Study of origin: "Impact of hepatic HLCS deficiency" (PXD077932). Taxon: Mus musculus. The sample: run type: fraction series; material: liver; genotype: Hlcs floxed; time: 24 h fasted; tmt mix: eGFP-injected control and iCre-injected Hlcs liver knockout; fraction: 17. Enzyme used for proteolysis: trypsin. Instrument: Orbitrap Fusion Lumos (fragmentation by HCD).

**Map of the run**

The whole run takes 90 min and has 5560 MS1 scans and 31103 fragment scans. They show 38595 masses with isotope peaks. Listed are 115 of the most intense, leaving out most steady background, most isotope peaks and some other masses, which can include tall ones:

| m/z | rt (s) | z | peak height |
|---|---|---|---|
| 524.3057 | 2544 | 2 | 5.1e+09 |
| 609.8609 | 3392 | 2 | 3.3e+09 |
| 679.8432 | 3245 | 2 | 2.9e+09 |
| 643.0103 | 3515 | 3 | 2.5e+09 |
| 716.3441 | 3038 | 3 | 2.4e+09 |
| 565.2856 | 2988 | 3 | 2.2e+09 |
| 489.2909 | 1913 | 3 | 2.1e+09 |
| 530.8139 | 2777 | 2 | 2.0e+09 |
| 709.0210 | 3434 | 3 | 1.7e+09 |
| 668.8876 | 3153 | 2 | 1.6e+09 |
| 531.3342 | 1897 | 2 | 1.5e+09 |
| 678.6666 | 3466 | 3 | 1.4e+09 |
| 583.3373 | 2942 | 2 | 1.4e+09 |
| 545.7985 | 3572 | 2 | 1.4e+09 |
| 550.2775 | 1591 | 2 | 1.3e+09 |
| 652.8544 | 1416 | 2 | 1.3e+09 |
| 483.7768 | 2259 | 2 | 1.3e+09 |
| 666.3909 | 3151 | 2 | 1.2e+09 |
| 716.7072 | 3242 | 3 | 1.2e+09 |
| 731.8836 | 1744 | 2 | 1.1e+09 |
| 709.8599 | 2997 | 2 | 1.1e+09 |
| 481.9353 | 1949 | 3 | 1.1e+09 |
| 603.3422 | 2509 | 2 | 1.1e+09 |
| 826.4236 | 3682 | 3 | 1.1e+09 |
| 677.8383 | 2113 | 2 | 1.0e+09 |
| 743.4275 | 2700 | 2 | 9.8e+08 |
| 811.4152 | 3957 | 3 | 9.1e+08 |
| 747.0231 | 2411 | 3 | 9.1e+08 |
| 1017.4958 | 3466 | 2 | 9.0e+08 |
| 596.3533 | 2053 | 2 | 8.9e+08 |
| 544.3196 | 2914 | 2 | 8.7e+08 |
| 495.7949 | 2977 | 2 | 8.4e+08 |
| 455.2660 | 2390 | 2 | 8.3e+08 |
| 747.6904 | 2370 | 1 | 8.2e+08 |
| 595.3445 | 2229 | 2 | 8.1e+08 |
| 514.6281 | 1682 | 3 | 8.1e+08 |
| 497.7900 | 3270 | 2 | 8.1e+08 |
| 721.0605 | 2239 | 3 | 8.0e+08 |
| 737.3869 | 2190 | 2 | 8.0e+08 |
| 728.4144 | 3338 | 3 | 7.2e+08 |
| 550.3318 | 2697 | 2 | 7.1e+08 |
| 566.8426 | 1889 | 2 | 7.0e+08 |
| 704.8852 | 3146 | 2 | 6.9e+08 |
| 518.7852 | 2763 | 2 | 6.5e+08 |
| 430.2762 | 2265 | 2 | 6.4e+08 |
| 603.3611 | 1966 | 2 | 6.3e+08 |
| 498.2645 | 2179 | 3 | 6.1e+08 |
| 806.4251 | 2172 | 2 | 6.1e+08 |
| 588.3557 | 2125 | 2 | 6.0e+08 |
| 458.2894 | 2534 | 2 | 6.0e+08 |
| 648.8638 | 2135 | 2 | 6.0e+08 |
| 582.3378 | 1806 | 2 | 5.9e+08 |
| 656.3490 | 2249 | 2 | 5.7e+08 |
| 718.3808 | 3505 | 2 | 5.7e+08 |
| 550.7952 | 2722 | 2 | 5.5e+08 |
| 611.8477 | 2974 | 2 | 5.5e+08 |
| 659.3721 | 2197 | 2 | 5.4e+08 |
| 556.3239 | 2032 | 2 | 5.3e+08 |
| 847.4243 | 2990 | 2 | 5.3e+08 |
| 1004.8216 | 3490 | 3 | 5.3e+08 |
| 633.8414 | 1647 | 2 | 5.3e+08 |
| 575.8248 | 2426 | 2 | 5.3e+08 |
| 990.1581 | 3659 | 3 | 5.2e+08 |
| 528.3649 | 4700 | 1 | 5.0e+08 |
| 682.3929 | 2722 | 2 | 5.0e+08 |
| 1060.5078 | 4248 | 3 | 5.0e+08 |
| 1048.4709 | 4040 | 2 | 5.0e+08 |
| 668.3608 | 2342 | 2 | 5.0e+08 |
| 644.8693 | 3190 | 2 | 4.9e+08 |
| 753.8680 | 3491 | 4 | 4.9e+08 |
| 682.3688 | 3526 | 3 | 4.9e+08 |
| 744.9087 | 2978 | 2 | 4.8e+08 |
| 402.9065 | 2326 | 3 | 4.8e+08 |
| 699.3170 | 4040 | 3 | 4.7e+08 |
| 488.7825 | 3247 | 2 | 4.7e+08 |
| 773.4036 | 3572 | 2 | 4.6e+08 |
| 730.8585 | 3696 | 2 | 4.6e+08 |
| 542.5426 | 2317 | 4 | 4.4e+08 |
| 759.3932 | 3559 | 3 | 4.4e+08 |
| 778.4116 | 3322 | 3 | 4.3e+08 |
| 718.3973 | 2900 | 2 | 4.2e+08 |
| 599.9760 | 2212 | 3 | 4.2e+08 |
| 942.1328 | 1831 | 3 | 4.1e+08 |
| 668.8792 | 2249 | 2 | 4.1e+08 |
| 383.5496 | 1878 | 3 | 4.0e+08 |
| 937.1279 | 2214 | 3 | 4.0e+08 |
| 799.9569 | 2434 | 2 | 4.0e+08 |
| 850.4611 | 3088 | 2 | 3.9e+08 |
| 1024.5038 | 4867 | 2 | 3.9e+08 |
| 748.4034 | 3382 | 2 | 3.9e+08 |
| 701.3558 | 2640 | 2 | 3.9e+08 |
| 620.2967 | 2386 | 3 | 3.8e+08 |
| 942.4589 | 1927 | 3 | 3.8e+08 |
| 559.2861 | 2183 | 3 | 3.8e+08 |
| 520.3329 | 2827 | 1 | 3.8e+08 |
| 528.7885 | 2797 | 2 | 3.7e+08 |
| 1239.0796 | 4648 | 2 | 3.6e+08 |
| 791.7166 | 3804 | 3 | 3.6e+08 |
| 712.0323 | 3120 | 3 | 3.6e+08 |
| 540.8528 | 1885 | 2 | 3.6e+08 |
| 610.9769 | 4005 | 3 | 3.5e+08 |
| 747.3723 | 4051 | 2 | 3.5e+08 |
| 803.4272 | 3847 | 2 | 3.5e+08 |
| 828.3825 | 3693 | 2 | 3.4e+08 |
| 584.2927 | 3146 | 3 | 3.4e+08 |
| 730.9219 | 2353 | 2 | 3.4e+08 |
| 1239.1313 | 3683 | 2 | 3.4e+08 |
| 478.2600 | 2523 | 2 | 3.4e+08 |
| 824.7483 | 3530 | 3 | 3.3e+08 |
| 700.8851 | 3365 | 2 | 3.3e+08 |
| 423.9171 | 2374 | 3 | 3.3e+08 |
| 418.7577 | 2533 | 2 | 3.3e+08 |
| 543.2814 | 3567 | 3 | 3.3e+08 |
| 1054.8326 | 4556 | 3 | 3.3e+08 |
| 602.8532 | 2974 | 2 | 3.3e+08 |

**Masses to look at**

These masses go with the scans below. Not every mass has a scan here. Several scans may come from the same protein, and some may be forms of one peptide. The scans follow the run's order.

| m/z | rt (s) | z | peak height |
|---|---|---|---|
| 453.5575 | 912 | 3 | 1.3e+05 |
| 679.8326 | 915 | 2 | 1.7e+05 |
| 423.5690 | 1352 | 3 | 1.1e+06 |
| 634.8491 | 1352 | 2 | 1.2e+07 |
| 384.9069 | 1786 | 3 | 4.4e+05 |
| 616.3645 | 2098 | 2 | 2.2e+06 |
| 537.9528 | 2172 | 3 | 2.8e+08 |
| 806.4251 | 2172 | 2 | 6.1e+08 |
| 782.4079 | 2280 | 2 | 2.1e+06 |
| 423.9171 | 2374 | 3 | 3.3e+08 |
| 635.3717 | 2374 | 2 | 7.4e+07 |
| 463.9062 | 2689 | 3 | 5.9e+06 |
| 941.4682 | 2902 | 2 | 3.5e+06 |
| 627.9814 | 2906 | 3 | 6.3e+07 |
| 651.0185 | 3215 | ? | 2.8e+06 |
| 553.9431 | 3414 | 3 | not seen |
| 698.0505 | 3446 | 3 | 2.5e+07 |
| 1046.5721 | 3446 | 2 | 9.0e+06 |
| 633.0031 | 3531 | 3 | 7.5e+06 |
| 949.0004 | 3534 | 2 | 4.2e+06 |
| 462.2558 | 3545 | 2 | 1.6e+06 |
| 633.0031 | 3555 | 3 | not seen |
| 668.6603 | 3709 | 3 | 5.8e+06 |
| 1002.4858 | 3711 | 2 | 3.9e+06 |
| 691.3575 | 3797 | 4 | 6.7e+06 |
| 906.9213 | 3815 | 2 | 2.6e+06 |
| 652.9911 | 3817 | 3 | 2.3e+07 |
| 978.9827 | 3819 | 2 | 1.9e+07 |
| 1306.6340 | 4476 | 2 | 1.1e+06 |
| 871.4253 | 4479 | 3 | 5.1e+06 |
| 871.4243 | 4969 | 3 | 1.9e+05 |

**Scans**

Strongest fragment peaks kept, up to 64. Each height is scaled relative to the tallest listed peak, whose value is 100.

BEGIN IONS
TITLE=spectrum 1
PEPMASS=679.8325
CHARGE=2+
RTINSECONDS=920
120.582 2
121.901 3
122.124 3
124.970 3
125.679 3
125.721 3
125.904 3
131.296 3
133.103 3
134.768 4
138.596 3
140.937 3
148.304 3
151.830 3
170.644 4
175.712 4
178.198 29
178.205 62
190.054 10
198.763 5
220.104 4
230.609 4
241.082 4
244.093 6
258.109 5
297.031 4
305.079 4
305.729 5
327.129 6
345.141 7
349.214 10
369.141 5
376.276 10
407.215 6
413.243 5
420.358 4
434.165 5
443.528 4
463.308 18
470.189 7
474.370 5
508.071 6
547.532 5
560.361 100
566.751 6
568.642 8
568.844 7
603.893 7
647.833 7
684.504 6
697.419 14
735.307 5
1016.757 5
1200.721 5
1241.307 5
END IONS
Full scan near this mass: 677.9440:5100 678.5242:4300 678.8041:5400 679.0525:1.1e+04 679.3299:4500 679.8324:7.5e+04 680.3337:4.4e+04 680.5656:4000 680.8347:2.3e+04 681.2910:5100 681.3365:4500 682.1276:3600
Proposed peptide: [+42.0106]-M[+15.9949]DQTQHPSK[+229.1629] - 99%
Source protein: Solute carrier organic anion transporter family member 1B2 (Slco1b2, Q9JJL3)
Ions assigned:
b(1)	190.054
b(2)-CH4SO	241.082
b(2)	305.079
internal DQT-H2O	327.129
internal DQT	345.141
y(4)^2+	349.214
b(3)-CH4SO	369.141
y(1)	376.276
y(5)^2+	413.243
y(2)	463.308
b(4)-CH4SO	470.189
y(3)	560.361
precursor-CH4SO^2+	647.833
y(4)	697.419
b(6)-CH4SO	735.307

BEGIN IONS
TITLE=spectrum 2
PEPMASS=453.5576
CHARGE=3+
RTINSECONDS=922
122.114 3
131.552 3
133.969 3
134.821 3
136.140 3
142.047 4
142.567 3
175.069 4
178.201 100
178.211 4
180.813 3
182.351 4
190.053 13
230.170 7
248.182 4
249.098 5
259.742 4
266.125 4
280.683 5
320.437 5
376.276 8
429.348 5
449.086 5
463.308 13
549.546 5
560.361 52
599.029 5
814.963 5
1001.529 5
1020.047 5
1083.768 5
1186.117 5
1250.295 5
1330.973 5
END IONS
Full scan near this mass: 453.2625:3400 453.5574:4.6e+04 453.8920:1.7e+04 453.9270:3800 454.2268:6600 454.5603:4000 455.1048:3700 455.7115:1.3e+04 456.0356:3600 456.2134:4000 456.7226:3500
The same neutral mass as scan 1, in a different charge state and at about the same time. Recurring here: that scan's b(1), y(1), y(2) and y(3).
Proposed peptide: [+42.0106]-M[+15.9949]DQTQHPSK[+229.1629] - 95%
Source protein: Solute carrier organic anion transporter family member 1B2 (Slco1b2, Q9JJL3)
Ions assigned:
b(1)	190.053
tag ion	230.170
y(3)^2+	280.683
y(1)	376.276
y(2)	463.308
y(3)	560.361

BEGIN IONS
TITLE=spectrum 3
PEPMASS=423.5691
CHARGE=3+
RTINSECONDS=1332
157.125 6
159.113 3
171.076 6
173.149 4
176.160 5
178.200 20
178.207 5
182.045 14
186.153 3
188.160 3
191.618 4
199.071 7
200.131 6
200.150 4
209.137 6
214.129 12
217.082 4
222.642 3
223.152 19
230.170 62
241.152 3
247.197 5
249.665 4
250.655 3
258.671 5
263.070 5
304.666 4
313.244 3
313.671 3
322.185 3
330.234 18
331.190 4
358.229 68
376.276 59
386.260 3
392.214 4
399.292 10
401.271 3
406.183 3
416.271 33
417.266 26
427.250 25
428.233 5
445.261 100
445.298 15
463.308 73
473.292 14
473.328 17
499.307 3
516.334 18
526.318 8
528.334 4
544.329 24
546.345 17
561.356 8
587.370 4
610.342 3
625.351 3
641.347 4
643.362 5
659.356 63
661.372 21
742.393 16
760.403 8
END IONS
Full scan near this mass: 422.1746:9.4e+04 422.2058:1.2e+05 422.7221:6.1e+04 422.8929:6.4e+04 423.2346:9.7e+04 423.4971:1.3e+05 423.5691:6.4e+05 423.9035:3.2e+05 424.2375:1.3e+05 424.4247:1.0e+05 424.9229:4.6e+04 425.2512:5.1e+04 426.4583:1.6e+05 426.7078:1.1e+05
Proposed peptide: [+229.1629]-QSVDM[+15.9949]SK[+229.1629] - 99%
Source protein: Adrenodoxin, mitochondrial (Fdx1, P46656)
Ions assigned:
y(2)-H2O^2+	223.152
tag ion	230.170
internal DM[+15.9949]	263.070
a(1)	330.234
b(1)	358.229
y(1)	376.276
a(2)	417.266
b(2)-H2O	427.250
b(2)-NH3	428.233
b(2)	445.261
y(2)-H2O	445.298
y(2)	463.308
a(3)	516.334
b(3)-H2O	526.318
b(3)	544.329
y(3)-CH4SO	546.345
y(3)	610.342
b(4)-H2O	641.347
b(4)	659.356
y(4)-CH4SO	661.372
b(5)-CH4SO	742.393

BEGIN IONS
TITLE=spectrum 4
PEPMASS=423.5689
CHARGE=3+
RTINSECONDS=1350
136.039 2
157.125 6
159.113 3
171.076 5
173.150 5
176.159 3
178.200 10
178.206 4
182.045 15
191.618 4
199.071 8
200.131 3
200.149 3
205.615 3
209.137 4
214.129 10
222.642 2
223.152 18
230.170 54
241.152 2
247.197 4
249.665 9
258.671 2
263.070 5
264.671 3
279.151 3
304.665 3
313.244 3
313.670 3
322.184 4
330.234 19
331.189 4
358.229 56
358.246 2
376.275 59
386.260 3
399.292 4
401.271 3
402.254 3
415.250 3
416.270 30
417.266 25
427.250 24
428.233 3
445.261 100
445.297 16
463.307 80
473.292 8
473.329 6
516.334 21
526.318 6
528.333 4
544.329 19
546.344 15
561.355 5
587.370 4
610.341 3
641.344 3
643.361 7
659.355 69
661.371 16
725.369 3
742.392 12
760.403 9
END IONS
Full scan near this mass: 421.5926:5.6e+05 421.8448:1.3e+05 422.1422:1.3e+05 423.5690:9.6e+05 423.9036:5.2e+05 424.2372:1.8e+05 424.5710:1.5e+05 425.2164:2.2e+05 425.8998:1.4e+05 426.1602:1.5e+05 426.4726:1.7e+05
The same precursor as scan 3 and at about the same time. Recurring here: scan 3's b(1), b(2), b(3), b(4), y(1), y(2) and y(3).
Proposed peptide: [+229.1629]-QSVDM[+15.9949]SK[+229.1629] - 99%
Source protein: Adrenodoxin, mitochondrial (Fdx1, P46656)
Ions assigned:
y(2)-H2O^2+	223.152
tag ion	230.170
internal DM[+15.9949]	263.070
a(1)	330.234
b(1)	358.229
y(1)	376.275
a(2)	417.266
b(2)-H2O	427.250
b(2)-NH3	428.233
b(2)	445.261
y(2)-H2O	445.297
y(2)	463.307
a(3)	516.334
b(3)-H2O	526.318
b(3)	544.329
y(3)-CH4SO	546.344
y(3)	610.341
b(4)-H2O	641.344
b(4)	659.355
y(4)-CH4SO	661.371
y(4)	725.369
b(5)-CH4SO	742.392

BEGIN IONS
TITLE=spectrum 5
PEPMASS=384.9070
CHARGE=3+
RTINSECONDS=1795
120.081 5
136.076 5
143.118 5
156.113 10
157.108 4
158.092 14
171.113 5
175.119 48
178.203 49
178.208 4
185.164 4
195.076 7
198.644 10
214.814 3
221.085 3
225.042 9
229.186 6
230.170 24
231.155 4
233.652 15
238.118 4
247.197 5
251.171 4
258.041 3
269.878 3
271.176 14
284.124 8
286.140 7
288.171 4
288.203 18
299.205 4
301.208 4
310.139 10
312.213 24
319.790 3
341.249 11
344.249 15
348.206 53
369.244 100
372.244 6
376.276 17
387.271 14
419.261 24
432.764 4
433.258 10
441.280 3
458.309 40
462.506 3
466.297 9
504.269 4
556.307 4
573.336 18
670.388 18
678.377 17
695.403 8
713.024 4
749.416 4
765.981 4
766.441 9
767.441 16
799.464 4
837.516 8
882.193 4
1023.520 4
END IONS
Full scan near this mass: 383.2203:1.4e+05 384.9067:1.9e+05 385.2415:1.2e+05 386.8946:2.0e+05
Proposed peptide: [+229.1629]-RPPDAVLR - 99%
Source protein: Peroxisomal multifunctional enzyme type 2 (Hsd17b4, P51660)
Ions assigned:
internal AV-CO	143.118
y(1)-H2O	157.108
y(1)-NH3	158.092
internal AV	171.113
y(1)	175.119
tag ion	230.170
b(2)-NH3^2+	233.652
y(2)-NH3	271.176
internal PDA	284.124
internal DAV	286.140
y(2)	288.203
internal PPD	310.139
b(4)^2+	348.206
y(3)	387.271
b(6)^2+	433.258
y(4)-NH3	441.280
y(4)	458.309
b(2)-NH3	466.297
y(5)-NH3	556.307
y(5)	573.336
y(6)	670.388
b(4)-NH3	678.377
b(4)	695.403
b(5)-NH3	749.416
b(5)	766.441
y(7)	767.441

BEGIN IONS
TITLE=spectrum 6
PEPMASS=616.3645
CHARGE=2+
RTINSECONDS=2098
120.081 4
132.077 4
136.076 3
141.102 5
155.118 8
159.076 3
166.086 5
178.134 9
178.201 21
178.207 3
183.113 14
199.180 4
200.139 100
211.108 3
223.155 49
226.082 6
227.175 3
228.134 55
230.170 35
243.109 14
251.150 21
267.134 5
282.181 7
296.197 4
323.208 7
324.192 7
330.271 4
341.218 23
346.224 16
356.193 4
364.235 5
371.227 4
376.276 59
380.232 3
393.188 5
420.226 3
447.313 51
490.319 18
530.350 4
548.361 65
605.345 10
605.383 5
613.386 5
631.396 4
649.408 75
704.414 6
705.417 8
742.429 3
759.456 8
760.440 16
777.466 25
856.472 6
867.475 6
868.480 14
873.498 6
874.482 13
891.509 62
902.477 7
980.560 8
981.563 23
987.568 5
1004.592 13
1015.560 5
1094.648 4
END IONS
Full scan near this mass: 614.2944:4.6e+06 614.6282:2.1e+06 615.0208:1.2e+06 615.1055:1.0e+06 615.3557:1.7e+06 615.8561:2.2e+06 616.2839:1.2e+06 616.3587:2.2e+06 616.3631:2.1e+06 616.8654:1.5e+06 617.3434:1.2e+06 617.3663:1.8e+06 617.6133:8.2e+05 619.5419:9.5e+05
Proposed peptide: NLINQTTAK[+229.1629] - 99%
Source protein: Brefeldin A-inhibited guanine nucleotide-exchange protein 2 (Arfgef2, A2A5R2) (or a close relative)
Ions assigned:
internal LI-CO	199.180
a(2)	200.139
b(2)-NH3	211.108
internal LI	227.175
b(2)	228.134
tag ion	230.170
internal NQ	243.109
b(3)-H2O	323.208
b(3)-NH3	324.192
b(3)	341.218
internal INQ	356.193
y(1)	376.276
y(5)-H2O^2+	380.232
y(2)	447.313
y(3)-H2O	530.350
y(3)	548.361
y(4)-H2O	631.396
y(4)	649.408
y(5)-H2O	759.456
y(5)-NH3	760.440
y(5)	777.466
y(6)-H2O	873.498
y(6)-NH3	874.482
y(6)	891.509
y(7)-NH3	987.568
y(7)	1004.592

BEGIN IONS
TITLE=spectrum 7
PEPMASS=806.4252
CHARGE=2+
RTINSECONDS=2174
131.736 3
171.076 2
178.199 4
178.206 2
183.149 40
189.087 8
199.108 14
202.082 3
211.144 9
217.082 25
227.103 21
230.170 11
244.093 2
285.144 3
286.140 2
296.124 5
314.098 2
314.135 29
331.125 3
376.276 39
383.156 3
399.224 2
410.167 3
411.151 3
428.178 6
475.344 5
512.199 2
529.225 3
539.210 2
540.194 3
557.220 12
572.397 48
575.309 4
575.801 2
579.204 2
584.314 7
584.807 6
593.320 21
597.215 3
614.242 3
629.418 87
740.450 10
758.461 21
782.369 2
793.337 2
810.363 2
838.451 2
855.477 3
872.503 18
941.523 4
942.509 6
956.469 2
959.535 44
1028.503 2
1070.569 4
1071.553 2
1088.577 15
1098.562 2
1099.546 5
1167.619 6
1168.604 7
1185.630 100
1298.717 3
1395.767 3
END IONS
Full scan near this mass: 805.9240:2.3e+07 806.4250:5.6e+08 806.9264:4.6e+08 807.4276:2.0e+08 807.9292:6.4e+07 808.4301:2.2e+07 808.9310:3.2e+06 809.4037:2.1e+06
Proposed peptide: SEPIPESNEGPVK[+229.1629] - 99%
Source protein: Protein disulfide-isomerase A3 (Pdia3, P27773)
Ions assigned:
internal PI-CO	183.149
a(2)	189.087
internal EP-CO	199.108
internal SN	202.082
internal PI	211.144
b(2)	217.082
internal EP	227.103
tag ion	230.170
internal NE	244.093
a(3)	286.140
b(3)-H2O	296.124
b(3)	314.135
internal ESN	331.125
y(1)	376.276
internal PESN	428.178
y(2)	475.344
internal PESNE	557.220
y(3)	572.397
y(9)-H2O^2+	584.314
y(9)-NH3^2+	584.807
y(9)^2+	593.320
internal PESNEG	614.242
y(4)	629.418
y(5)-H2O	740.450
y(5)	758.461
y(6)-NH3	855.477
y(6)	872.503
y(7)-H2O	941.523
y(7)-NH3	942.509
y(7)	959.535
y(8)-H2O	1070.569
y(8)-NH3	1071.553
y(8)	1088.577
y(9)-H2O	1167.619
y(9)-NH3	1168.604
y(9)	1185.630
y(10)	1298.717
y(11)	1395.767

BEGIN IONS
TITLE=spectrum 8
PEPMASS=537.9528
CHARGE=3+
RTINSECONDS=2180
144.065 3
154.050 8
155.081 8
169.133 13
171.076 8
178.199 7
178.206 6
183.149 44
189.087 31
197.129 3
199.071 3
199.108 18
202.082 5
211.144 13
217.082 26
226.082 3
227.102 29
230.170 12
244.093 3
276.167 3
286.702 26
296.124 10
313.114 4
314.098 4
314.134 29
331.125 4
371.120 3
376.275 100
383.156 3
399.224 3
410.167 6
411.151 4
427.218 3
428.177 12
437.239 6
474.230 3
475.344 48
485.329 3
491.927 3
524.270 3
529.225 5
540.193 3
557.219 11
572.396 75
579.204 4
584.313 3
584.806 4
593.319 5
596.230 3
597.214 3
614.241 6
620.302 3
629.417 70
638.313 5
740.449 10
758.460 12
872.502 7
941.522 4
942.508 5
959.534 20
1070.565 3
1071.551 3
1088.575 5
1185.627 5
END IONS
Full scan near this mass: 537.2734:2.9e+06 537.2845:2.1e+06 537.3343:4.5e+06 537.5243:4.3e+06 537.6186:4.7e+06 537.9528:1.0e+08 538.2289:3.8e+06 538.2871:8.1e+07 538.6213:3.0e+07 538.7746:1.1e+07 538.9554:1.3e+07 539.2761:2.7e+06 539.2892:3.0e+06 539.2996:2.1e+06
Same neutral mass as scan 7, at another charge and at about the same time. Recurring here: scan 7's y(3), y(4), y(5), y(6), y(7), y(8), y(9) and y(9)^2+.
Proposed peptide: SEPIPESNEGPVK[+229.1629] - 99%
Source protein: Protein disulfide-isomerase A3 (Pdia3, P27773)
Ions assigned:
internal GP	155.081
internal PV-CO	169.133
internal PI-CO	183.149
a(2)	189.087
internal PV	197.129
b(2)-H2O	199.071
internal EP-CO	199.108
internal SN	202.082
internal PI	211.144
b(2)	217.082
internal NE-H2O	226.082
internal EP	227.102
tag ion	230.170
internal NE	244.093
y(3)^2+	286.702
b(3)-H2O	296.124
internal ESN-H2O	313.114
b(3)	314.134
internal ESN	331.125
y(1)	376.275
a(4)	399.224
b(4)	427.218
internal PESN	428.177
internal EPIP	437.239
y(2)	475.344
b(5)	524.270
internal PESNE	557.219
y(3)	572.396
y(9)-H2O^2+	584.313
y(9)-NH3^2+	584.806
y(9)^2+	593.319
internal PESNEG	614.241
y(4)	629.417
internal PIPESN	638.313
y(5)-H2O	740.449
y(5)	758.460
y(6)	872.502
y(7)-H2O	941.522
y(7)-NH3	942.508
y(7)	959.534
y(8)-H2O	1070.565
y(8)-NH3	1071.551
y(8)	1088.575
y(9)	1185.627

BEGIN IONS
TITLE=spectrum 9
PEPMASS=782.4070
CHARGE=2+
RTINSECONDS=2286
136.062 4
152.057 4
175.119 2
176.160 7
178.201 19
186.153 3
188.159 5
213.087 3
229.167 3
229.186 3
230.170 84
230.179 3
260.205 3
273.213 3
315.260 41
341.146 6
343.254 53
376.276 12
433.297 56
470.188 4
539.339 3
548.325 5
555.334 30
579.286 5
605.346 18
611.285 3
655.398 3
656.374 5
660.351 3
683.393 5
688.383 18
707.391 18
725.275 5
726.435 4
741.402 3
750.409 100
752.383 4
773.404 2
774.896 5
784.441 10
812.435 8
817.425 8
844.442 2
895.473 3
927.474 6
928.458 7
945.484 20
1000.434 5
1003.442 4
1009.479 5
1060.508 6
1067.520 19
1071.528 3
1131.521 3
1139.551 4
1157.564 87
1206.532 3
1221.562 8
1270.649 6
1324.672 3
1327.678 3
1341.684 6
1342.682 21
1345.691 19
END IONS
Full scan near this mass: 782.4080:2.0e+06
Proposed peptide: [+229.1629]-LPDQEM[+15.9949]GDGK[+229.1629] - 99%
Source protein: Brefeldin A-inhibited guanine nucleotide-exchange protein 2 (Arfgef2, A2A5R2)
Ions assigned:
tag ion	230.170
a(1)	315.260
internal PDQ	341.146
b(1)	343.254
y(1)	376.276
y(2)	433.297
internal PDQE	470.188
y(3)	548.325
b(3)	555.334
y(9)-CH4SO^2+	579.286
y(4)	605.346
y(9)^2+	611.285
a(4)	655.398
b(4)	683.393
y(5)-CH4SO	688.383
precursor-CH4SO^2+	750.409
y(5)	752.383
precursor-H2O^2+	773.404
a(5)	784.441
b(5)	812.435
y(6)-CH4SO	817.425
b(6)-CH4SO	895.473
y(7)-CH4SO	945.484
y(7)	1009.479
y(8)-CH4SO	1060.508
b(8)-CH4SO	1067.520
b(8)	1131.521
y(9)-CH4SO	1157.564
y(9)	1221.562

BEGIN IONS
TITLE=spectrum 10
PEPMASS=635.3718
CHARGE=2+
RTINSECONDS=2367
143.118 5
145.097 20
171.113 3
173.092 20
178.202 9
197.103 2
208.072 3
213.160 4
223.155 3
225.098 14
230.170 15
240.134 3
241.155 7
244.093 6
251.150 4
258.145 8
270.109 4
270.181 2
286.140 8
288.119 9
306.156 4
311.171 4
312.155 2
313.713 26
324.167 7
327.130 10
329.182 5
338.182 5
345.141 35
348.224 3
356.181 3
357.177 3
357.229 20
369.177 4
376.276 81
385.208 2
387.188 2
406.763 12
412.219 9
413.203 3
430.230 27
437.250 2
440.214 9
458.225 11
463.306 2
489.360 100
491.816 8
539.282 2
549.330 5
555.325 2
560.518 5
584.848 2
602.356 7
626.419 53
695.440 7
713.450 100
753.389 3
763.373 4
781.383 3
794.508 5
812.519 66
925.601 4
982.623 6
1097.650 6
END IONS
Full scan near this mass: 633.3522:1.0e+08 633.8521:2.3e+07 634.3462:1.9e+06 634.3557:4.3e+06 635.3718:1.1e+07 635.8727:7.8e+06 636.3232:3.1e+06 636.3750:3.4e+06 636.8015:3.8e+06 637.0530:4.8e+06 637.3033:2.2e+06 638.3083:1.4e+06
Proposed peptide: TADGIVSHLK[+229.1629] - 99%
Source protein: Protein disulfide-isomerase A3 (Pdia3, P27773)
Ions assigned:
internal GI-CO	143.118
a(2)	145.097
internal GI	171.113
b(2)	173.092
internal SH-CO	197.103
internal IV	213.160
internal HL-CO	223.155
internal SH	225.098
tag ion	230.170
internal ADG	244.093
internal HL	251.150
b(3)-H2O	270.109
internal GIV	270.181
internal DGI	286.140
b(3)	288.119
internal VSH-H2O	306.156
internal VSH	324.167
b(4)-H2O	327.130
internal SHL	338.182
b(4)	345.141
internal ADGI	357.177
y(1)	376.276
internal DGIV	385.208
y(5)^2+	406.763
a(5)	430.230
internal IVSH	437.250
b(5)-H2O	440.214
b(5)	458.225
y(6)^2+	463.306
y(2)	489.360
y(7)^2+	491.816
b(6)-H2O	539.282
y(8)^2+	549.330
y(9)^2+	584.848
y(3)	626.419
y(4)-H2O	695.440
y(4)	713.450
a(8)	753.389
b(8)-H2O	763.373
b(8)	781.383
y(5)-H2O	794.508
y(5)	812.519
y(6)	925.601
y(7)	982.623
y(8)	1097.650

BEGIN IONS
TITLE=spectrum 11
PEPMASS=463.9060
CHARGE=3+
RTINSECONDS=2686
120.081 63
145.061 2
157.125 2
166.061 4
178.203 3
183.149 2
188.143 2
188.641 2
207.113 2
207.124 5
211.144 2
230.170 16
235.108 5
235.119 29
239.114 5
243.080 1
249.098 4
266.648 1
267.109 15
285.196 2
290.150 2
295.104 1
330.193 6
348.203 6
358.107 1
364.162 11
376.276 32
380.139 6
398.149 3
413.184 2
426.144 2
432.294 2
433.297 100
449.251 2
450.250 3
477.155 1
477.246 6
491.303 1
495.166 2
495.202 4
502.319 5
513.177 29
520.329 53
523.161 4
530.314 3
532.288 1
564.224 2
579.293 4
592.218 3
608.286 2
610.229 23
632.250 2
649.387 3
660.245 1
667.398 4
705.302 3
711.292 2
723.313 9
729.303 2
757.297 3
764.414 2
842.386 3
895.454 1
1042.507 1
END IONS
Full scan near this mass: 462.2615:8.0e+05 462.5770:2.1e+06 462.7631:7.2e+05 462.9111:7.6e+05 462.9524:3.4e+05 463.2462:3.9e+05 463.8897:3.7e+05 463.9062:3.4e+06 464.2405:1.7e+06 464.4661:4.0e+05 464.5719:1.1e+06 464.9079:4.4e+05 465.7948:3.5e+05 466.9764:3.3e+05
Proposed peptide: LPHEMDFSGK[+229.1629] - 99%
Source protein: Glycine dehydrogenase (decarboxylating), mitochondrial (Gldc, Q91W43)
Ions assigned:
imm. F	120.081
internal SG	145.061
a(2)	183.149
y(1)^2+	188.641
internal FS-CO	207.113
internal PH-CO	207.124
b(2)	211.144
tag ion	230.170
internal FS	235.108
internal PH	235.119
internal HE-CO	239.114
internal HE-H2O	249.098
internal HE	267.109
b(3)-H2O	330.193
b(3)	348.203
internal PHE	364.162
y(1)	376.276
internal HEM-H2O	380.139
internal HEM	398.149
y(2)	433.297
a(4)	449.251
b(4)	477.246
internal PHEM	495.202
y(3)-H2O	502.319
internal HEMD	513.177
y(3)	520.329
b(5)	608.286
internal PHEMD	610.229
y(4)-H2O	649.387
y(4)	667.398
b(6)-H2O	705.302
b(6)	723.313
internal PHEMDF	757.297
y(5)-H2O	764.414
y(6)-H2O	895.454
y(7)	1042.507

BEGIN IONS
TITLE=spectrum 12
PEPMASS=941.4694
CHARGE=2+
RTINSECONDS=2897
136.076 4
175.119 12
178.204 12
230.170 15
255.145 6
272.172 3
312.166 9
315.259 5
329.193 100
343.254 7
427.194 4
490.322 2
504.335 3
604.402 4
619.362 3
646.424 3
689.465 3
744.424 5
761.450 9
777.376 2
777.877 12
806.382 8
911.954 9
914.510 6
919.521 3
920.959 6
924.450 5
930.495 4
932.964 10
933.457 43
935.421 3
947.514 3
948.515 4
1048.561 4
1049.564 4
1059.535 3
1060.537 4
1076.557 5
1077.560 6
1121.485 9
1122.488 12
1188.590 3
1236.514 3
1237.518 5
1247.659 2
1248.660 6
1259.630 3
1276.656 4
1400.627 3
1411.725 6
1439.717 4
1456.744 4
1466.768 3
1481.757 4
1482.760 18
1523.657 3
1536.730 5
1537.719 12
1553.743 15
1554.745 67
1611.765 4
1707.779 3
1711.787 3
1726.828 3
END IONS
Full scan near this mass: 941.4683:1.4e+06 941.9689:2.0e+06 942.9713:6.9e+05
Proposed peptide: [+229.1629]-IFRDGEEAGAYDGPR - 99%
Source protein: Protein disulfide-isomerase A3 (Pdia3, P27773)
Ions assigned:
imm. Y	136.076
y(1)	175.119
tag ion	230.170
y(2)-NH3	255.145
y(2)	272.172
y(3)-NH3	312.166
a(1)	315.259
y(3)	329.193
b(1)	343.254
y(4)-NH3	427.194
b(2)	490.322
b(3)	646.424
b(4)-NH3	744.424
b(4)	761.450
b(12)^2+	777.376
y(8)	806.382
a(6)	919.521
b(6)-NH3	930.495
y(9)	935.421
b(6)	947.514
a(7)	1048.561
a(7) isotope	1049.564
b(7)-NH3	1059.535
b(7)-NH3 isotope	1060.537
b(7)	1076.557
b(7) isotope	1077.560
y(11)	1121.485
y(11) isotope	1122.488
y(12)	1236.514
b(12)	1553.743

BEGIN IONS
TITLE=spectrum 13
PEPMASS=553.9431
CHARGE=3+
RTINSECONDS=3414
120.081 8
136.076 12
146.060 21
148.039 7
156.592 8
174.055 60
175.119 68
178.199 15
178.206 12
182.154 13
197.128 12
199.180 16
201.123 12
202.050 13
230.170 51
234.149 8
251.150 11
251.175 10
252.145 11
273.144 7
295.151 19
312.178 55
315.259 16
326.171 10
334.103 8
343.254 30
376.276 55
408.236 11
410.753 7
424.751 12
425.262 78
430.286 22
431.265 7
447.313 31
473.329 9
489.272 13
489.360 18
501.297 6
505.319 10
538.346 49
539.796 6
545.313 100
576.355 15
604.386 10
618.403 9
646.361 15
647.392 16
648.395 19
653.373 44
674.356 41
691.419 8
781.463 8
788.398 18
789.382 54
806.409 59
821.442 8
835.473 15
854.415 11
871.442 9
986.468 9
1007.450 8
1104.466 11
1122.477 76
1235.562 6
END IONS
Proposed peptide: [+229.1629]-ISDEDW[+31.9898]DIIHR - 90%
Source protein: Peroxisomal multifunctional enzyme type 2 (Hsd17b4, P51660)
Ions assigned:
y(2)^2+	156.592
y(1)	175.119
tag ion	230.170
internal IH	251.150
y(2)-NH3	295.151
y(2)	312.178
a(1)	315.259
internal DW[+31.9898]	334.103
b(1)	343.254
y(3)-NH3	408.236
y(3)	425.262
b(2)	430.286
y(4)	538.346
b(3)	545.313
a(4)	646.361
y(5)	653.373
b(4)	674.356
b(5)	789.382
y(6)-NH3	854.415
y(6)	871.442
y(7)	986.468
b(6)	1007.450
b(7)-H2O	1104.466
b(7)	1122.477
b(8)	1235.562

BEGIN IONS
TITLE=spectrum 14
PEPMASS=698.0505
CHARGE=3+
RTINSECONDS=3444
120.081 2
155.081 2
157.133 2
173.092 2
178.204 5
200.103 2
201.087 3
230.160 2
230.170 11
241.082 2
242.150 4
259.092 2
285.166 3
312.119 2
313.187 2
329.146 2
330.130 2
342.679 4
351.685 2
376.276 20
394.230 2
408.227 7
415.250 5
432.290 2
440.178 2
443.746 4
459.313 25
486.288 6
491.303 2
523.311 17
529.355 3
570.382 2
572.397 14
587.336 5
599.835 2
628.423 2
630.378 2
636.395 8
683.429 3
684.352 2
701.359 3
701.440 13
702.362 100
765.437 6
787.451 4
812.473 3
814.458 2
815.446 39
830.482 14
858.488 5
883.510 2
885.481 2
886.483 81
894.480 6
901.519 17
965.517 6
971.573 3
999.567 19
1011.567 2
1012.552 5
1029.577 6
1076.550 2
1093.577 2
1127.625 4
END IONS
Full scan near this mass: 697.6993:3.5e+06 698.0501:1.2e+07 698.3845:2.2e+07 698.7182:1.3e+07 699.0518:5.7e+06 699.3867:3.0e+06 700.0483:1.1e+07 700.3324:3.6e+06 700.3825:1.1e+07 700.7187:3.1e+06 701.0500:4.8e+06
Proposed peptide: [+229.1629]-GQATDIAIQAEEIM[+15.9949]K[+229.1629] - 99%
Source protein: ATP-dependent Clp protease proteolytic subunit, mitochondrial (Clpp, O88696)
Ions assigned:
internal AT-H2O	155.081
internal AT	173.092
internal QA	200.103
internal AE	201.087
tag ion	230.170
internal EE-H2O	241.082
internal IQ	242.150
internal EE	259.092
internal AEE-H2O	312.119
internal AIQ	313.187
internal QAE	329.146
internal AEE	330.130
y(1)	376.276
b(2)	415.250
y(2)-CH4SO	459.313
b(3)	486.288
y(2)	523.311
y(3)-CH4SO	572.397
b(4)	587.336
y(3)	636.395
b(5)-H2O	684.352
y(4)-CH4SO	701.440
b(5)	702.362
y(4)	765.437
a(6)	787.451
b(6)	815.446
y(5)-CH4SO	830.482
a(7)	858.488
b(7)	886.483
y(5)	894.480
y(6)-CH4SO	901.519
y(6)	965.517
a(8)	971.573
b(8)	999.567
y(7)-CH4SO	1029.577
y(7)-NH3	1076.550
y(7)	1093.577
b(9)	1127.625

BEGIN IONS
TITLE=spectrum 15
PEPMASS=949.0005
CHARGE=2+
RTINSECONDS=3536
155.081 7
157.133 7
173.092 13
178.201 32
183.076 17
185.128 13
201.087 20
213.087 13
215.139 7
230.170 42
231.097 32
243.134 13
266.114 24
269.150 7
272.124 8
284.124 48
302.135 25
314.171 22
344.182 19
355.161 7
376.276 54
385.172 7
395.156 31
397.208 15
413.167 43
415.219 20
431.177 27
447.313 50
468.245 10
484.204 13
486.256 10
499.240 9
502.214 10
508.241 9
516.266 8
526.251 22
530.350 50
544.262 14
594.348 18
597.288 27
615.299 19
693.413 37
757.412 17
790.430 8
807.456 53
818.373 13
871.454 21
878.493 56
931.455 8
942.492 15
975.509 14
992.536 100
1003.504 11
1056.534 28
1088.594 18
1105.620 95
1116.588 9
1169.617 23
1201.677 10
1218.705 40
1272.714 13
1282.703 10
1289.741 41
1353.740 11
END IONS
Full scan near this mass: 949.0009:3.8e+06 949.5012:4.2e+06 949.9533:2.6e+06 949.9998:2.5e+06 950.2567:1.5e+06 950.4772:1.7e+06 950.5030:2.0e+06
Proposed peptide: EATEIAILNANYM[+15.9949]AK[+229.1629] - 99%
Source protein: Glycine dehydrogenase (decarboxylating), mitochondrial (Gldc, Q91W43)
Ions assigned:
a(2)	173.092
b(2)-H2O	183.076
b(2)	201.087
tag ion	230.170
b(3)-H2O	284.124
b(3)	302.135
internal EIA	314.171
internal TEI	344.182
y(1)	376.276
b(4)-H2O	413.167
internal ATEI	415.219
b(4)	431.177
y(2)	447.313
a(5)	516.266
b(5)-H2O	526.251
y(3)-CH4SO	530.350
b(5)	544.262
y(3)	594.348
b(6)-H2O	597.288
b(6)	615.299
y(4)-CH4SO	693.413
y(4)	757.412
y(5)-CH4SO	807.456
y(5)	871.454
y(6)-CH4SO	878.493
y(6)	942.492
y(7)-CH4SO	992.536
y(7)	1056.534
y(8)-CH4SO	1105.620
y(8)	1169.617
y(9)-CH4SO	1218.705
y(9)	1282.703
y(10)-CH4SO	1289.741
y(10)	1353.740

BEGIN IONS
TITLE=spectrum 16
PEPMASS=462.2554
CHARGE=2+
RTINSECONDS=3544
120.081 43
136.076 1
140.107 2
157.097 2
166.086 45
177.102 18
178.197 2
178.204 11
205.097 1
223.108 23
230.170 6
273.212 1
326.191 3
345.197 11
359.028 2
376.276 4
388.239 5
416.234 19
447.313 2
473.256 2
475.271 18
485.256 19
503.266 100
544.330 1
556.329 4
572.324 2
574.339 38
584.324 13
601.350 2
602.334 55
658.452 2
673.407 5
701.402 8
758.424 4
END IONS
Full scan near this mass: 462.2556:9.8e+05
Proposed peptide: [+229.1629]-DASVVGF - 99%
Source protein: Protein disulfide-isomerase A3 (Pdia3, P27773)
Ions assigned:
imm. F	120.081
internal VG	157.097
y(1)	166.086
y(2)-H2O	205.097
y(2)	223.108
tag ion	230.170
b(1)	345.197
a(2)	388.239
b(2)	416.234
a(3)	475.271
b(3)-H2O	485.256
b(3)	503.266
a(4)	574.339
b(4)-H2O	584.324
b(4)	602.334
a(5)	673.407
b(5)	701.402
b(6)	758.424

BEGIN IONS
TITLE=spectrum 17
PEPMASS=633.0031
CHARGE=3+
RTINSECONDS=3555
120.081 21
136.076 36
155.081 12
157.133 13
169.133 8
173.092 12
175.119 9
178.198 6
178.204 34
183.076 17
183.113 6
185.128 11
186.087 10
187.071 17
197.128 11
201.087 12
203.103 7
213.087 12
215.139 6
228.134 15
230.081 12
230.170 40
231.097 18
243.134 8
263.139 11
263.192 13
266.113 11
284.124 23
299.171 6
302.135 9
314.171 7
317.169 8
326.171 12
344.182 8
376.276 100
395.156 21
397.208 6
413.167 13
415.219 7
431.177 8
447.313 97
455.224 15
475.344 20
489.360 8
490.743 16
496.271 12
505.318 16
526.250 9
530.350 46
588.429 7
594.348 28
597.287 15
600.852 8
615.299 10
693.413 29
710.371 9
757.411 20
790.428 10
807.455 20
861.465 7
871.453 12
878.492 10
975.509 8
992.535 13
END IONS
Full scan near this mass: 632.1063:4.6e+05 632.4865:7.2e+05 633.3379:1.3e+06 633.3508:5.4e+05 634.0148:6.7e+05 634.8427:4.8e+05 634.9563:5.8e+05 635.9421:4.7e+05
The same neutral mass as scan 15, at another charge and at about the same time. The peaks in common include that scan's b(3), b(4), b(6), y(1), y(2), y(3), y(4) and y(5).
Proposed peptide: EATEIAILNANYM[+15.9949]AK[+229.1629] - 99%
Source protein: Glycine dehydrogenase (decarboxylating), mitochondrial (Gldc, Q91W43)
Ions assigned:
imm. Y	136.076
internal IA-CO	157.133
a(2)	173.092
b(2)-H2O	183.076
internal IA	185.128
internal NA	186.087
b(2)	201.087
internal TE-CO	203.103
internal TE-H2O	213.087
internal EI-CO	215.139
internal LN	228.134
tag ion	230.170
internal TE	231.097
internal EI	243.134
b(3)-H2O	284.124
internal LNA	299.171
b(3)	302.135
internal EIA	314.171
internal TEI-H2O	326.171
internal TEI	344.182
y(1)	376.276
b(4)-H2O	413.167
internal ATEI	415.219
b(4)	431.177
y(2)	447.313
b(5)-H2O	526.250
y(3)-CH4SO	530.350
y(3)	594.348
b(6)-H2O	597.287
b(6)	615.299
y(4)-CH4SO	693.413
b(7)-H2O	710.371
y(4)	757.411
y(5)-CH4SO	807.455
y(5)	871.453
y(6)-CH4SO	878.492
y(7)-CH4SO	992.535

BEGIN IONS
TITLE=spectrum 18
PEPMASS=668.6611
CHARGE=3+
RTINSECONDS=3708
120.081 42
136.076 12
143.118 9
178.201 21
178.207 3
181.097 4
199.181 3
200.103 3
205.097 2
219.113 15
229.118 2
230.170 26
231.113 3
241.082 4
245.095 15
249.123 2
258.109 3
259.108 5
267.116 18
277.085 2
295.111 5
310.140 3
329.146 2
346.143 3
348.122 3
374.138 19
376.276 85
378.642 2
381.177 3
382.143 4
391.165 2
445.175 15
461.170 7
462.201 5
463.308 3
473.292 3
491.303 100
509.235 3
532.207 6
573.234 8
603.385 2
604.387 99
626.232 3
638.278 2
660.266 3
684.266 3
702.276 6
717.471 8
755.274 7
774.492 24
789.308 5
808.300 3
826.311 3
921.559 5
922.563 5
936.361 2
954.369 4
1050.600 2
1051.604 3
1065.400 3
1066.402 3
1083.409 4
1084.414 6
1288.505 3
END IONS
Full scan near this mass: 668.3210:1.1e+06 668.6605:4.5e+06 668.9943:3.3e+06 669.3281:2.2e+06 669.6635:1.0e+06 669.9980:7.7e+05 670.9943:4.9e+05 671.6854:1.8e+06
Proposed peptide: YMSPM[+15.9949]EAQEFGILDK[+229.1629] - 95%
Source protein: ATP-dependent Clp protease proteolytic subunit, mitochondrial (Clpp, O88696)
Ions assigned:
imm. F	120.081
imm. Y	136.076
internal AQ	200.103
internal FG	205.097
internal LD	229.118
tag ion	230.170
internal PM[+15.9949]	245.095
internal QE	258.109
a(2)	267.116
internal M[+15.9949]E	277.085
b(2)	295.111
internal EAQ	329.146
internal M[+15.9949]EA	348.122
internal PM[+15.9949]E	374.138
y(1)	376.276
b(3)	382.143
internal PM[+15.9949]EA	445.175
internal SPM[+15.9949]E	461.170
internal QEFG	462.201
y(2)-H2O	473.292
y(2)	491.303
internal PM[+15.9949]EAQ	573.234
y(3)	604.387
b(5)	626.232
internal PM[+15.9949]EAQE	702.276
y(4)	717.471
b(6)	755.274
y(5)	774.492
b(7)-H2O	808.300
b(7)	826.311
y(6)	921.559
y(6) isotope	922.563
b(8)-H2O	936.361
b(8)	954.369
y(7)	1050.600
b(9)-H2O	1065.400
b(9)-H2O isotope	1066.402
b(9)	1083.409
b(9) isotope	1084.414

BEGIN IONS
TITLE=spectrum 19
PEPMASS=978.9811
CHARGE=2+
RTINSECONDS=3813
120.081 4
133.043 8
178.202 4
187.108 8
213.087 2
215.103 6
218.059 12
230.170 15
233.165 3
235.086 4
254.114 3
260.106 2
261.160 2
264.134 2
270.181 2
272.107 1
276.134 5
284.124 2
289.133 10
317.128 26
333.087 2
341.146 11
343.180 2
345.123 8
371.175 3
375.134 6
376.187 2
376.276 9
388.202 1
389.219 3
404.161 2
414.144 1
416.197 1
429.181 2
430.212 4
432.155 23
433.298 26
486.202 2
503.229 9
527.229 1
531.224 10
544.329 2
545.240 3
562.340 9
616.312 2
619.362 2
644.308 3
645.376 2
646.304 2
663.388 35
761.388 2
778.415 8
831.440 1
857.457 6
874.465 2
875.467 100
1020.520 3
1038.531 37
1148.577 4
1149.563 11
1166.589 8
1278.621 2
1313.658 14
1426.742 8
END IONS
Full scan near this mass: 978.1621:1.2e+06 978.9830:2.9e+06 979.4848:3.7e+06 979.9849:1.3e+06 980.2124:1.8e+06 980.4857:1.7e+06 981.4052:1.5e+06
Proposed peptide: DVC[+57.0215]GVLFQYPDTEGK[+229.1629] - 99%
Source protein: Glycine dehydrogenase (decarboxylating), mitochondrial (Gldc, Q91W43)
Ions assigned:
imm. F	120.081
imm. C(cam)	133.043
a(2)	187.108
internal PD	213.087
b(2)	215.103
internal C[+57.0215]G	218.059
tag ion	230.170
internal LF-CO	233.165
internal VC[+57.0215]	260.106
internal LF	261.160
internal GVL	270.181
internal FQ	276.134
internal VC[+57.0215]G	317.128
b(3)	375.134
y(1)	376.276
internal LFQ	389.219
a(4)	404.161
b(4)-H2O	414.144
internal VC[+57.0215]GV	416.197
internal C[+57.0215]GVL	430.212
b(4)	432.155
y(2)	433.298
a(5)	503.229
b(5)	531.224
y(3)-H2O	544.329
y(3)	562.340
a(6)	616.312
b(6)	644.308
y(4)-H2O	645.376
y(4)	663.388
y(5)-NH3	761.388
y(5)	778.415
y(6)-H2O	857.457
y(6)	875.467
y(7)-H2O	1020.520
y(7)	1038.531
y(8)-H2O	1148.577
y(8)-NH3	1149.563
y(8)	1166.589
y(9)	1313.658
y(10)	1426.742

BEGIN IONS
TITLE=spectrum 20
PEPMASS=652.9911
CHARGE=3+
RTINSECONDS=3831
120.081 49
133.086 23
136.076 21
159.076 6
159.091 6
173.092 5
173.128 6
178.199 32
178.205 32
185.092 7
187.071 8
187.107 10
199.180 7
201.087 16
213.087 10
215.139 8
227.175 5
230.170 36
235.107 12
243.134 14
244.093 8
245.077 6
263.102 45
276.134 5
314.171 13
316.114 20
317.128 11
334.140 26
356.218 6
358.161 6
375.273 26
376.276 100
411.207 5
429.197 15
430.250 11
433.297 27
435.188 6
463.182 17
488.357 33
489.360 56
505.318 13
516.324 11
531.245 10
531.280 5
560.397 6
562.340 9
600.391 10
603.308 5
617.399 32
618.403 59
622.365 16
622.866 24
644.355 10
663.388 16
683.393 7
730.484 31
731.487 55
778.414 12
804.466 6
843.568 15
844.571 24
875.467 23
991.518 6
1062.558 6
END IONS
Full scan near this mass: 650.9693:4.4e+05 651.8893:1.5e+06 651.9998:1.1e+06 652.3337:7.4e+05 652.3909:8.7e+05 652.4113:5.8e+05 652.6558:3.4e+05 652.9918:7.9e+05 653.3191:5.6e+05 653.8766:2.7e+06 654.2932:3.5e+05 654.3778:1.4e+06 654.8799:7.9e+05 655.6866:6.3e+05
Same neutral mass as scan 19, at another charge and at about the same time. Shared peaks include that scan's y(1), y(2), y(3), y(4), y(5) and y(6).
Proposed peptide: DVC[+57.0215]GVLFQYPDTEGK[+229.1629] - 90%
Source protein: Glycine dehydrogenase (decarboxylating), mitochondrial (Gldc, Q91W43)
Ions assigned:
imm. F	120.081
imm. Y	136.076
a(2)	187.107
tag ion	230.170
internal VC[+57.0215]G	317.128
y(1)	376.276
y(2)	433.297
y(3)	562.340
y(4)	663.388
y(5)	778.414
y(6)	875.467

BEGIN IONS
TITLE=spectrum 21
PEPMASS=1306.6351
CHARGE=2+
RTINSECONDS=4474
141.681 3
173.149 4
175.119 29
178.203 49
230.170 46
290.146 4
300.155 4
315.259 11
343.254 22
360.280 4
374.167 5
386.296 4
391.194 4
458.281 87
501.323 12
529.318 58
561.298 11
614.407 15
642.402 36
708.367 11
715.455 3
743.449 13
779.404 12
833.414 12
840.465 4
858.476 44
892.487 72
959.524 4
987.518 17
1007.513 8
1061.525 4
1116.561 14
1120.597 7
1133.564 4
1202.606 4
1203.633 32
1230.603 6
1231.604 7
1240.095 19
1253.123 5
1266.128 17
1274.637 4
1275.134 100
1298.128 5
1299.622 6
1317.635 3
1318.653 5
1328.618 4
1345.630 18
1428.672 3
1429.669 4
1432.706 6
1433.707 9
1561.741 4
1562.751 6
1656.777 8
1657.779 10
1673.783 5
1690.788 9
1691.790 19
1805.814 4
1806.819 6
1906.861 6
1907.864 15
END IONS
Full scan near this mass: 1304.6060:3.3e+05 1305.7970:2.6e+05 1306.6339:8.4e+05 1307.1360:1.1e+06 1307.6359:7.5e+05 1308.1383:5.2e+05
Proposed peptide: [+229.1629]-LDAITDEENDM[+15.9949]LDLAFGLTDR - 99%
Source protein: Adrenodoxin, mitochondrial (Fdx1, P46656)
Ions assigned:
y(1)	175.119
tag ion	230.170
y(2)	290.146
internal DAI	300.155
a(1)	315.259
b(1)	343.254
y(3)-NH3	374.167
y(3)	391.194
b(2)	458.281
a(3)	501.323
b(3)	529.318
y(5)	561.298
a(4)	614.407
b(4)	642.402
y(6)	708.367
a(5)	715.455
b(5)	743.449
y(7)	779.404
b(6)-H2O	840.465
b(6)	858.476
y(8)	892.487
a(7)	959.524
b(7)	987.518
y(9)	1007.513
b(8)	1116.561
y(10)	1120.597
a(9)	1202.606
y(11)-CH4SO	1203.633
b(9)	1230.603
b(9) isotope	1231.604
precursor-CH4SO^2+	1274.637
precursor-NH3^2+	1298.128
a(10)	1317.635
y(12)-CH4SO	1318.653
b(10)	1345.630
b(11)-CH4SO	1428.672
b(11)-CH4SO isotope	1429.669
y(13)-CH4SO	1432.706
y(13)-CH4SO isotope	1433.707
y(14)-CH4SO	1561.741
y(14)-CH4SO isotope	1562.751
b(13)-CH4SO	1656.777
b(13)-CH4SO isotope	1657.779
y(15)-CH4SO	1690.788
y(15)-CH4SO isotope	1691.790
y(16)-CH4SO	1805.814
y(16)-CH4SO isotope	1806.819
y(17)-CH4SO	1906.861

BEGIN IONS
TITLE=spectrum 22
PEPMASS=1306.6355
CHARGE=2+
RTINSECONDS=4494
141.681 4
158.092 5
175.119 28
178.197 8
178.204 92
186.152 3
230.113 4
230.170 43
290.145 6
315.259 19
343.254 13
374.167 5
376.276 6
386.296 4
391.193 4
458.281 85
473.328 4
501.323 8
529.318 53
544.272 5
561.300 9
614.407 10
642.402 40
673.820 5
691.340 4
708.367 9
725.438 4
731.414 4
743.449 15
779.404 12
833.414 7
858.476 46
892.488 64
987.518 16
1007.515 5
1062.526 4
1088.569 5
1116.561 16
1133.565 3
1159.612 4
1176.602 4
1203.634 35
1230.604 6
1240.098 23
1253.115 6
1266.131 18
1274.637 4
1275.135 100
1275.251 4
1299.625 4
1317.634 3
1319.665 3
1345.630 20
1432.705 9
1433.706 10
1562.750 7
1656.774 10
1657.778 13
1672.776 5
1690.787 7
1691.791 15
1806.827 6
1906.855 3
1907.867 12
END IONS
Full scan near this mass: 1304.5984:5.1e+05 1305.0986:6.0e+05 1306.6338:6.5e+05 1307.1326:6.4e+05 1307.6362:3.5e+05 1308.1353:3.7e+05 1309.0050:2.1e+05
Same precursor as scan 21 and at about the same time. Shared peaks include scan 21's y(1), y(2), y(3), y(5), y(6), y(7), y(8) and y(9).
Proposed peptide: [+229.1629]-LDAITDEENDM[+15.9949]LDLAFGLTDR - 99%
Source protein: Adrenodoxin, mitochondrial (Fdx1, P46656)
Ions assigned:
y(1)-NH3	158.092
y(1)	175.119
tag ion	230.170
y(2)	290.145
a(1)	315.259
b(1)	343.254
y(3)-NH3	374.167
y(3)	391.193
b(2)	458.281
a(3)	501.323
b(3)	529.318
y(5)-NH3	544.272
y(5)	561.300
a(4)	614.407
b(4)	642.402
y(6)-NH3	691.340
y(6)	708.367
b(5)-H2O	725.438
b(5)	743.449
y(7)	779.404
b(6)	858.476
y(8)	892.488
b(7)	987.518
y(9)	1007.515
a(8)	1088.569
b(8)	1116.561
y(11)-CH4SO	1203.634
b(9)	1230.604
precursor-CH4SO^2+	1274.637
a(10)	1317.634
b(10)	1345.630
y(13)-CH4SO	1432.705
y(13)-CH4SO isotope	1433.706
b(13)-CH4SO	1656.774
b(13)-CH4SO isotope	1657.778
y(15)-CH4SO	1690.787
y(17)-CH4SO	1906.855

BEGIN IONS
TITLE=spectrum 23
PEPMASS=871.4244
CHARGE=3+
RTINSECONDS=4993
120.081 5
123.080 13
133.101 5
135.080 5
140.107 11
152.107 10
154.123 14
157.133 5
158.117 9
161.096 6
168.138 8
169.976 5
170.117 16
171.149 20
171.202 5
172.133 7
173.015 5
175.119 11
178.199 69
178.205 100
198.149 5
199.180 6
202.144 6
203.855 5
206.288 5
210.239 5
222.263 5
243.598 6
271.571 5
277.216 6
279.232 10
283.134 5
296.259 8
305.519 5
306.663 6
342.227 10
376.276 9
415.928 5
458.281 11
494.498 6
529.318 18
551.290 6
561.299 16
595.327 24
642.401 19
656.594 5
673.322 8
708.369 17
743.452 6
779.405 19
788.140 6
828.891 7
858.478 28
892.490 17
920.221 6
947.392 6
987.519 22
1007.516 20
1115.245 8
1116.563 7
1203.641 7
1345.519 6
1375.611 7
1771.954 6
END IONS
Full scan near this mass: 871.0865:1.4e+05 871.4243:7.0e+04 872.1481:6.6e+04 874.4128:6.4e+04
The same neutral mass as scan 21, in a different charge state, but 9 min later. The peaks in common include scan 21's b(7), b(8), y(1), y(5), y(6), y(7), y(8) and y(9).
Proposed peptide: [+229.1629]-LDAITDEENDM[+15.9949]LDLAFGLTDR - 99%
Source protein: Adrenodoxin, mitochondrial (Fdx1, P46656)
Ions assigned:
imm. F	120.081
y(1)	175.119
b(2)	458.281
b(3)	529.318
y(5)	561.299
b(4)	642.401
y(6)	708.369
b(5)	743.452
y(7)	779.405
b(6)	858.478
y(8)	892.490
b(7)	987.519
y(9)	1007.516
b(8)	1116.563
y(11)-CH4SO	1203.641

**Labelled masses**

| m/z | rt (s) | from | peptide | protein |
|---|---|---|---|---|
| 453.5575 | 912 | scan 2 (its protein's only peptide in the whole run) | [+42.0106]-M[+15.9949]DQTQHPSK[+229.1629] | Slco1b2 (rests on one peptide) |
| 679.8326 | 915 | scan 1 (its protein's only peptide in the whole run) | [+42.0106]-M[+15.9949]DQTQHPSK[+229.1629] | Slco1b2 (rests on one peptide) |
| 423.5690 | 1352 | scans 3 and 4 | [+229.1629]-QSVDM[+15.9949]SK[+229.1629] | Fdx1 |
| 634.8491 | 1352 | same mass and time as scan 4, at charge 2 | [+229.1629]-QSVDM[+15.9949]SK[+229.1629] | Fdx1 |
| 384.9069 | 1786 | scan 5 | [+229.1629]-RPPDAVLR | Hsd17b4 |
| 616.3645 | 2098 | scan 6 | NLINQTTAK[+229.1629] | Arfgef2 (or a close relative) |
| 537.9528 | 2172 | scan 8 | SEPIPESNEGPVK[+229.1629] | Pdia3 |
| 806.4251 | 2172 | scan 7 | SEPIPESNEGPVK[+229.1629] | Pdia3 |
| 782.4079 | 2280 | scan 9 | [+229.1629]-LPDQEM[+15.9949]GDGK[+229.1629] | Arfgef2 |
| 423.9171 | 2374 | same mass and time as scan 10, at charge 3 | TADGIVSHLK[+229.1629] | Pdia3 |
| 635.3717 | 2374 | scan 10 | TADGIVSHLK[+229.1629] | Pdia3 |
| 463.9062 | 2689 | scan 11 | LPHEMDFSGK[+229.1629] | Gldc |
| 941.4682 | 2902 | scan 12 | [+229.1629]-IFRDGEEAGAYDGPR | Pdia3 |
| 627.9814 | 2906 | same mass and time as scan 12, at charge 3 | [+229.1629]-IFRDGEEAGAYDGPR | Pdia3 |
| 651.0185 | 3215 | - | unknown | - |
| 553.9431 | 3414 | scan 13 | [+229.1629]-ISDEDW[+31.9898]DIIHR | Hsd17b4 |
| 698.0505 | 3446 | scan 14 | [+229.1629]-GQATDIAIQAEEIM[+15.9949]K[+229.1629] | Clpp |
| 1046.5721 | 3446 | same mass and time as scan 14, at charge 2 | [+229.1629]-GQATDIAIQAEEIM[+15.9949]K[+229.1629] | Clpp |
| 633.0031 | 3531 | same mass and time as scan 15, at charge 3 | EATEIAILNANYM[+15.9949]AK[+229.1629] | Gldc |
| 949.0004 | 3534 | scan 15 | EATEIAILNANYM[+15.9949]AK[+229.1629] | Gldc |
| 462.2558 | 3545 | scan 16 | [+229.1629]-DASVVGF | Pdia3 |
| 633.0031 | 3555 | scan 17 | EATEIAILNANYM[+15.9949]AK[+229.1629] | Gldc |
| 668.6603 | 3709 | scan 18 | YMSPM[+15.9949]EAQEFGILDK[+229.1629] | Clpp |
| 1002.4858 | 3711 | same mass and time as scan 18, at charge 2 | YMSPM[+15.9949]EAQEFGILDK[+229.1629] | Clpp |
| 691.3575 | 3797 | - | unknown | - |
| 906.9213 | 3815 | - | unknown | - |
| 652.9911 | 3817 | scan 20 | DVC[+57.0215]GVLFQYPDTEGK[+229.1629] | Gldc |
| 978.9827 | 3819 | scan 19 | DVC[+57.0215]GVLFQYPDTEGK[+229.1629] | Gldc |
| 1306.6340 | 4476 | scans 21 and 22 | [+229.1629]-LDAITDEENDM[+15.9949]LDLAFGLTDR | Fdx1 |
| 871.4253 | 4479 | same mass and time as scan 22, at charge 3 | [+229.1629]-LDAITDEENDM[+15.9949]LDLAFGLTDR | Fdx1 |
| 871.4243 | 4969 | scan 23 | [+229.1629]-LDAITDEENDM[+15.9949]LDLAFGLTDR | Fdx1 |

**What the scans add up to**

- Scans 3, 4, 21, 22 and 23: 2 peptides of Adrenodoxin, mitochondrial (Fdx1, P46656). These scans cover residues 131-151 and 180-186 of its 188 residues.
- Scans 5 and 13: 2 peptides of Peroxisomal multifunctional enzyme type 2 (Hsd17b4, P51660). These scans cover residues 111-121 and 486-493 of its 735 residues.
- Scans 6 and 9: 2 peptides of Brefeldin A-inhibited guanine nucleotide-exchange protein 2 (Arfgef2, A2A5R2). These scans cover residues 175-183 and 603-612 of its 1792 residues. 1 of the peptides could also come from a close relative.
- Scans 7, 8, 10, 12 and 16: 4 peptides of Protein disulfide-isomerase A3 (Pdia3, P27773). These scans cover residues 105-129, 153-159 and 367-379 of its 505 residues.
- Scans 11, 15, 17, 19 and 20: 3 peptides of Glycine dehydrogenase (decarboxylating), mitochondrial (Gldc, Q91W43). These scans cover residues 253-277 and 833-847 of its 1025 residues.
- Scans 14 and 18: 2 peptides of ATP-dependent Clp protease proteolytic subunit, mitochondrial (Clpp, O88696). These scans cover residues 182-196 and 225-239 of its 272 residues.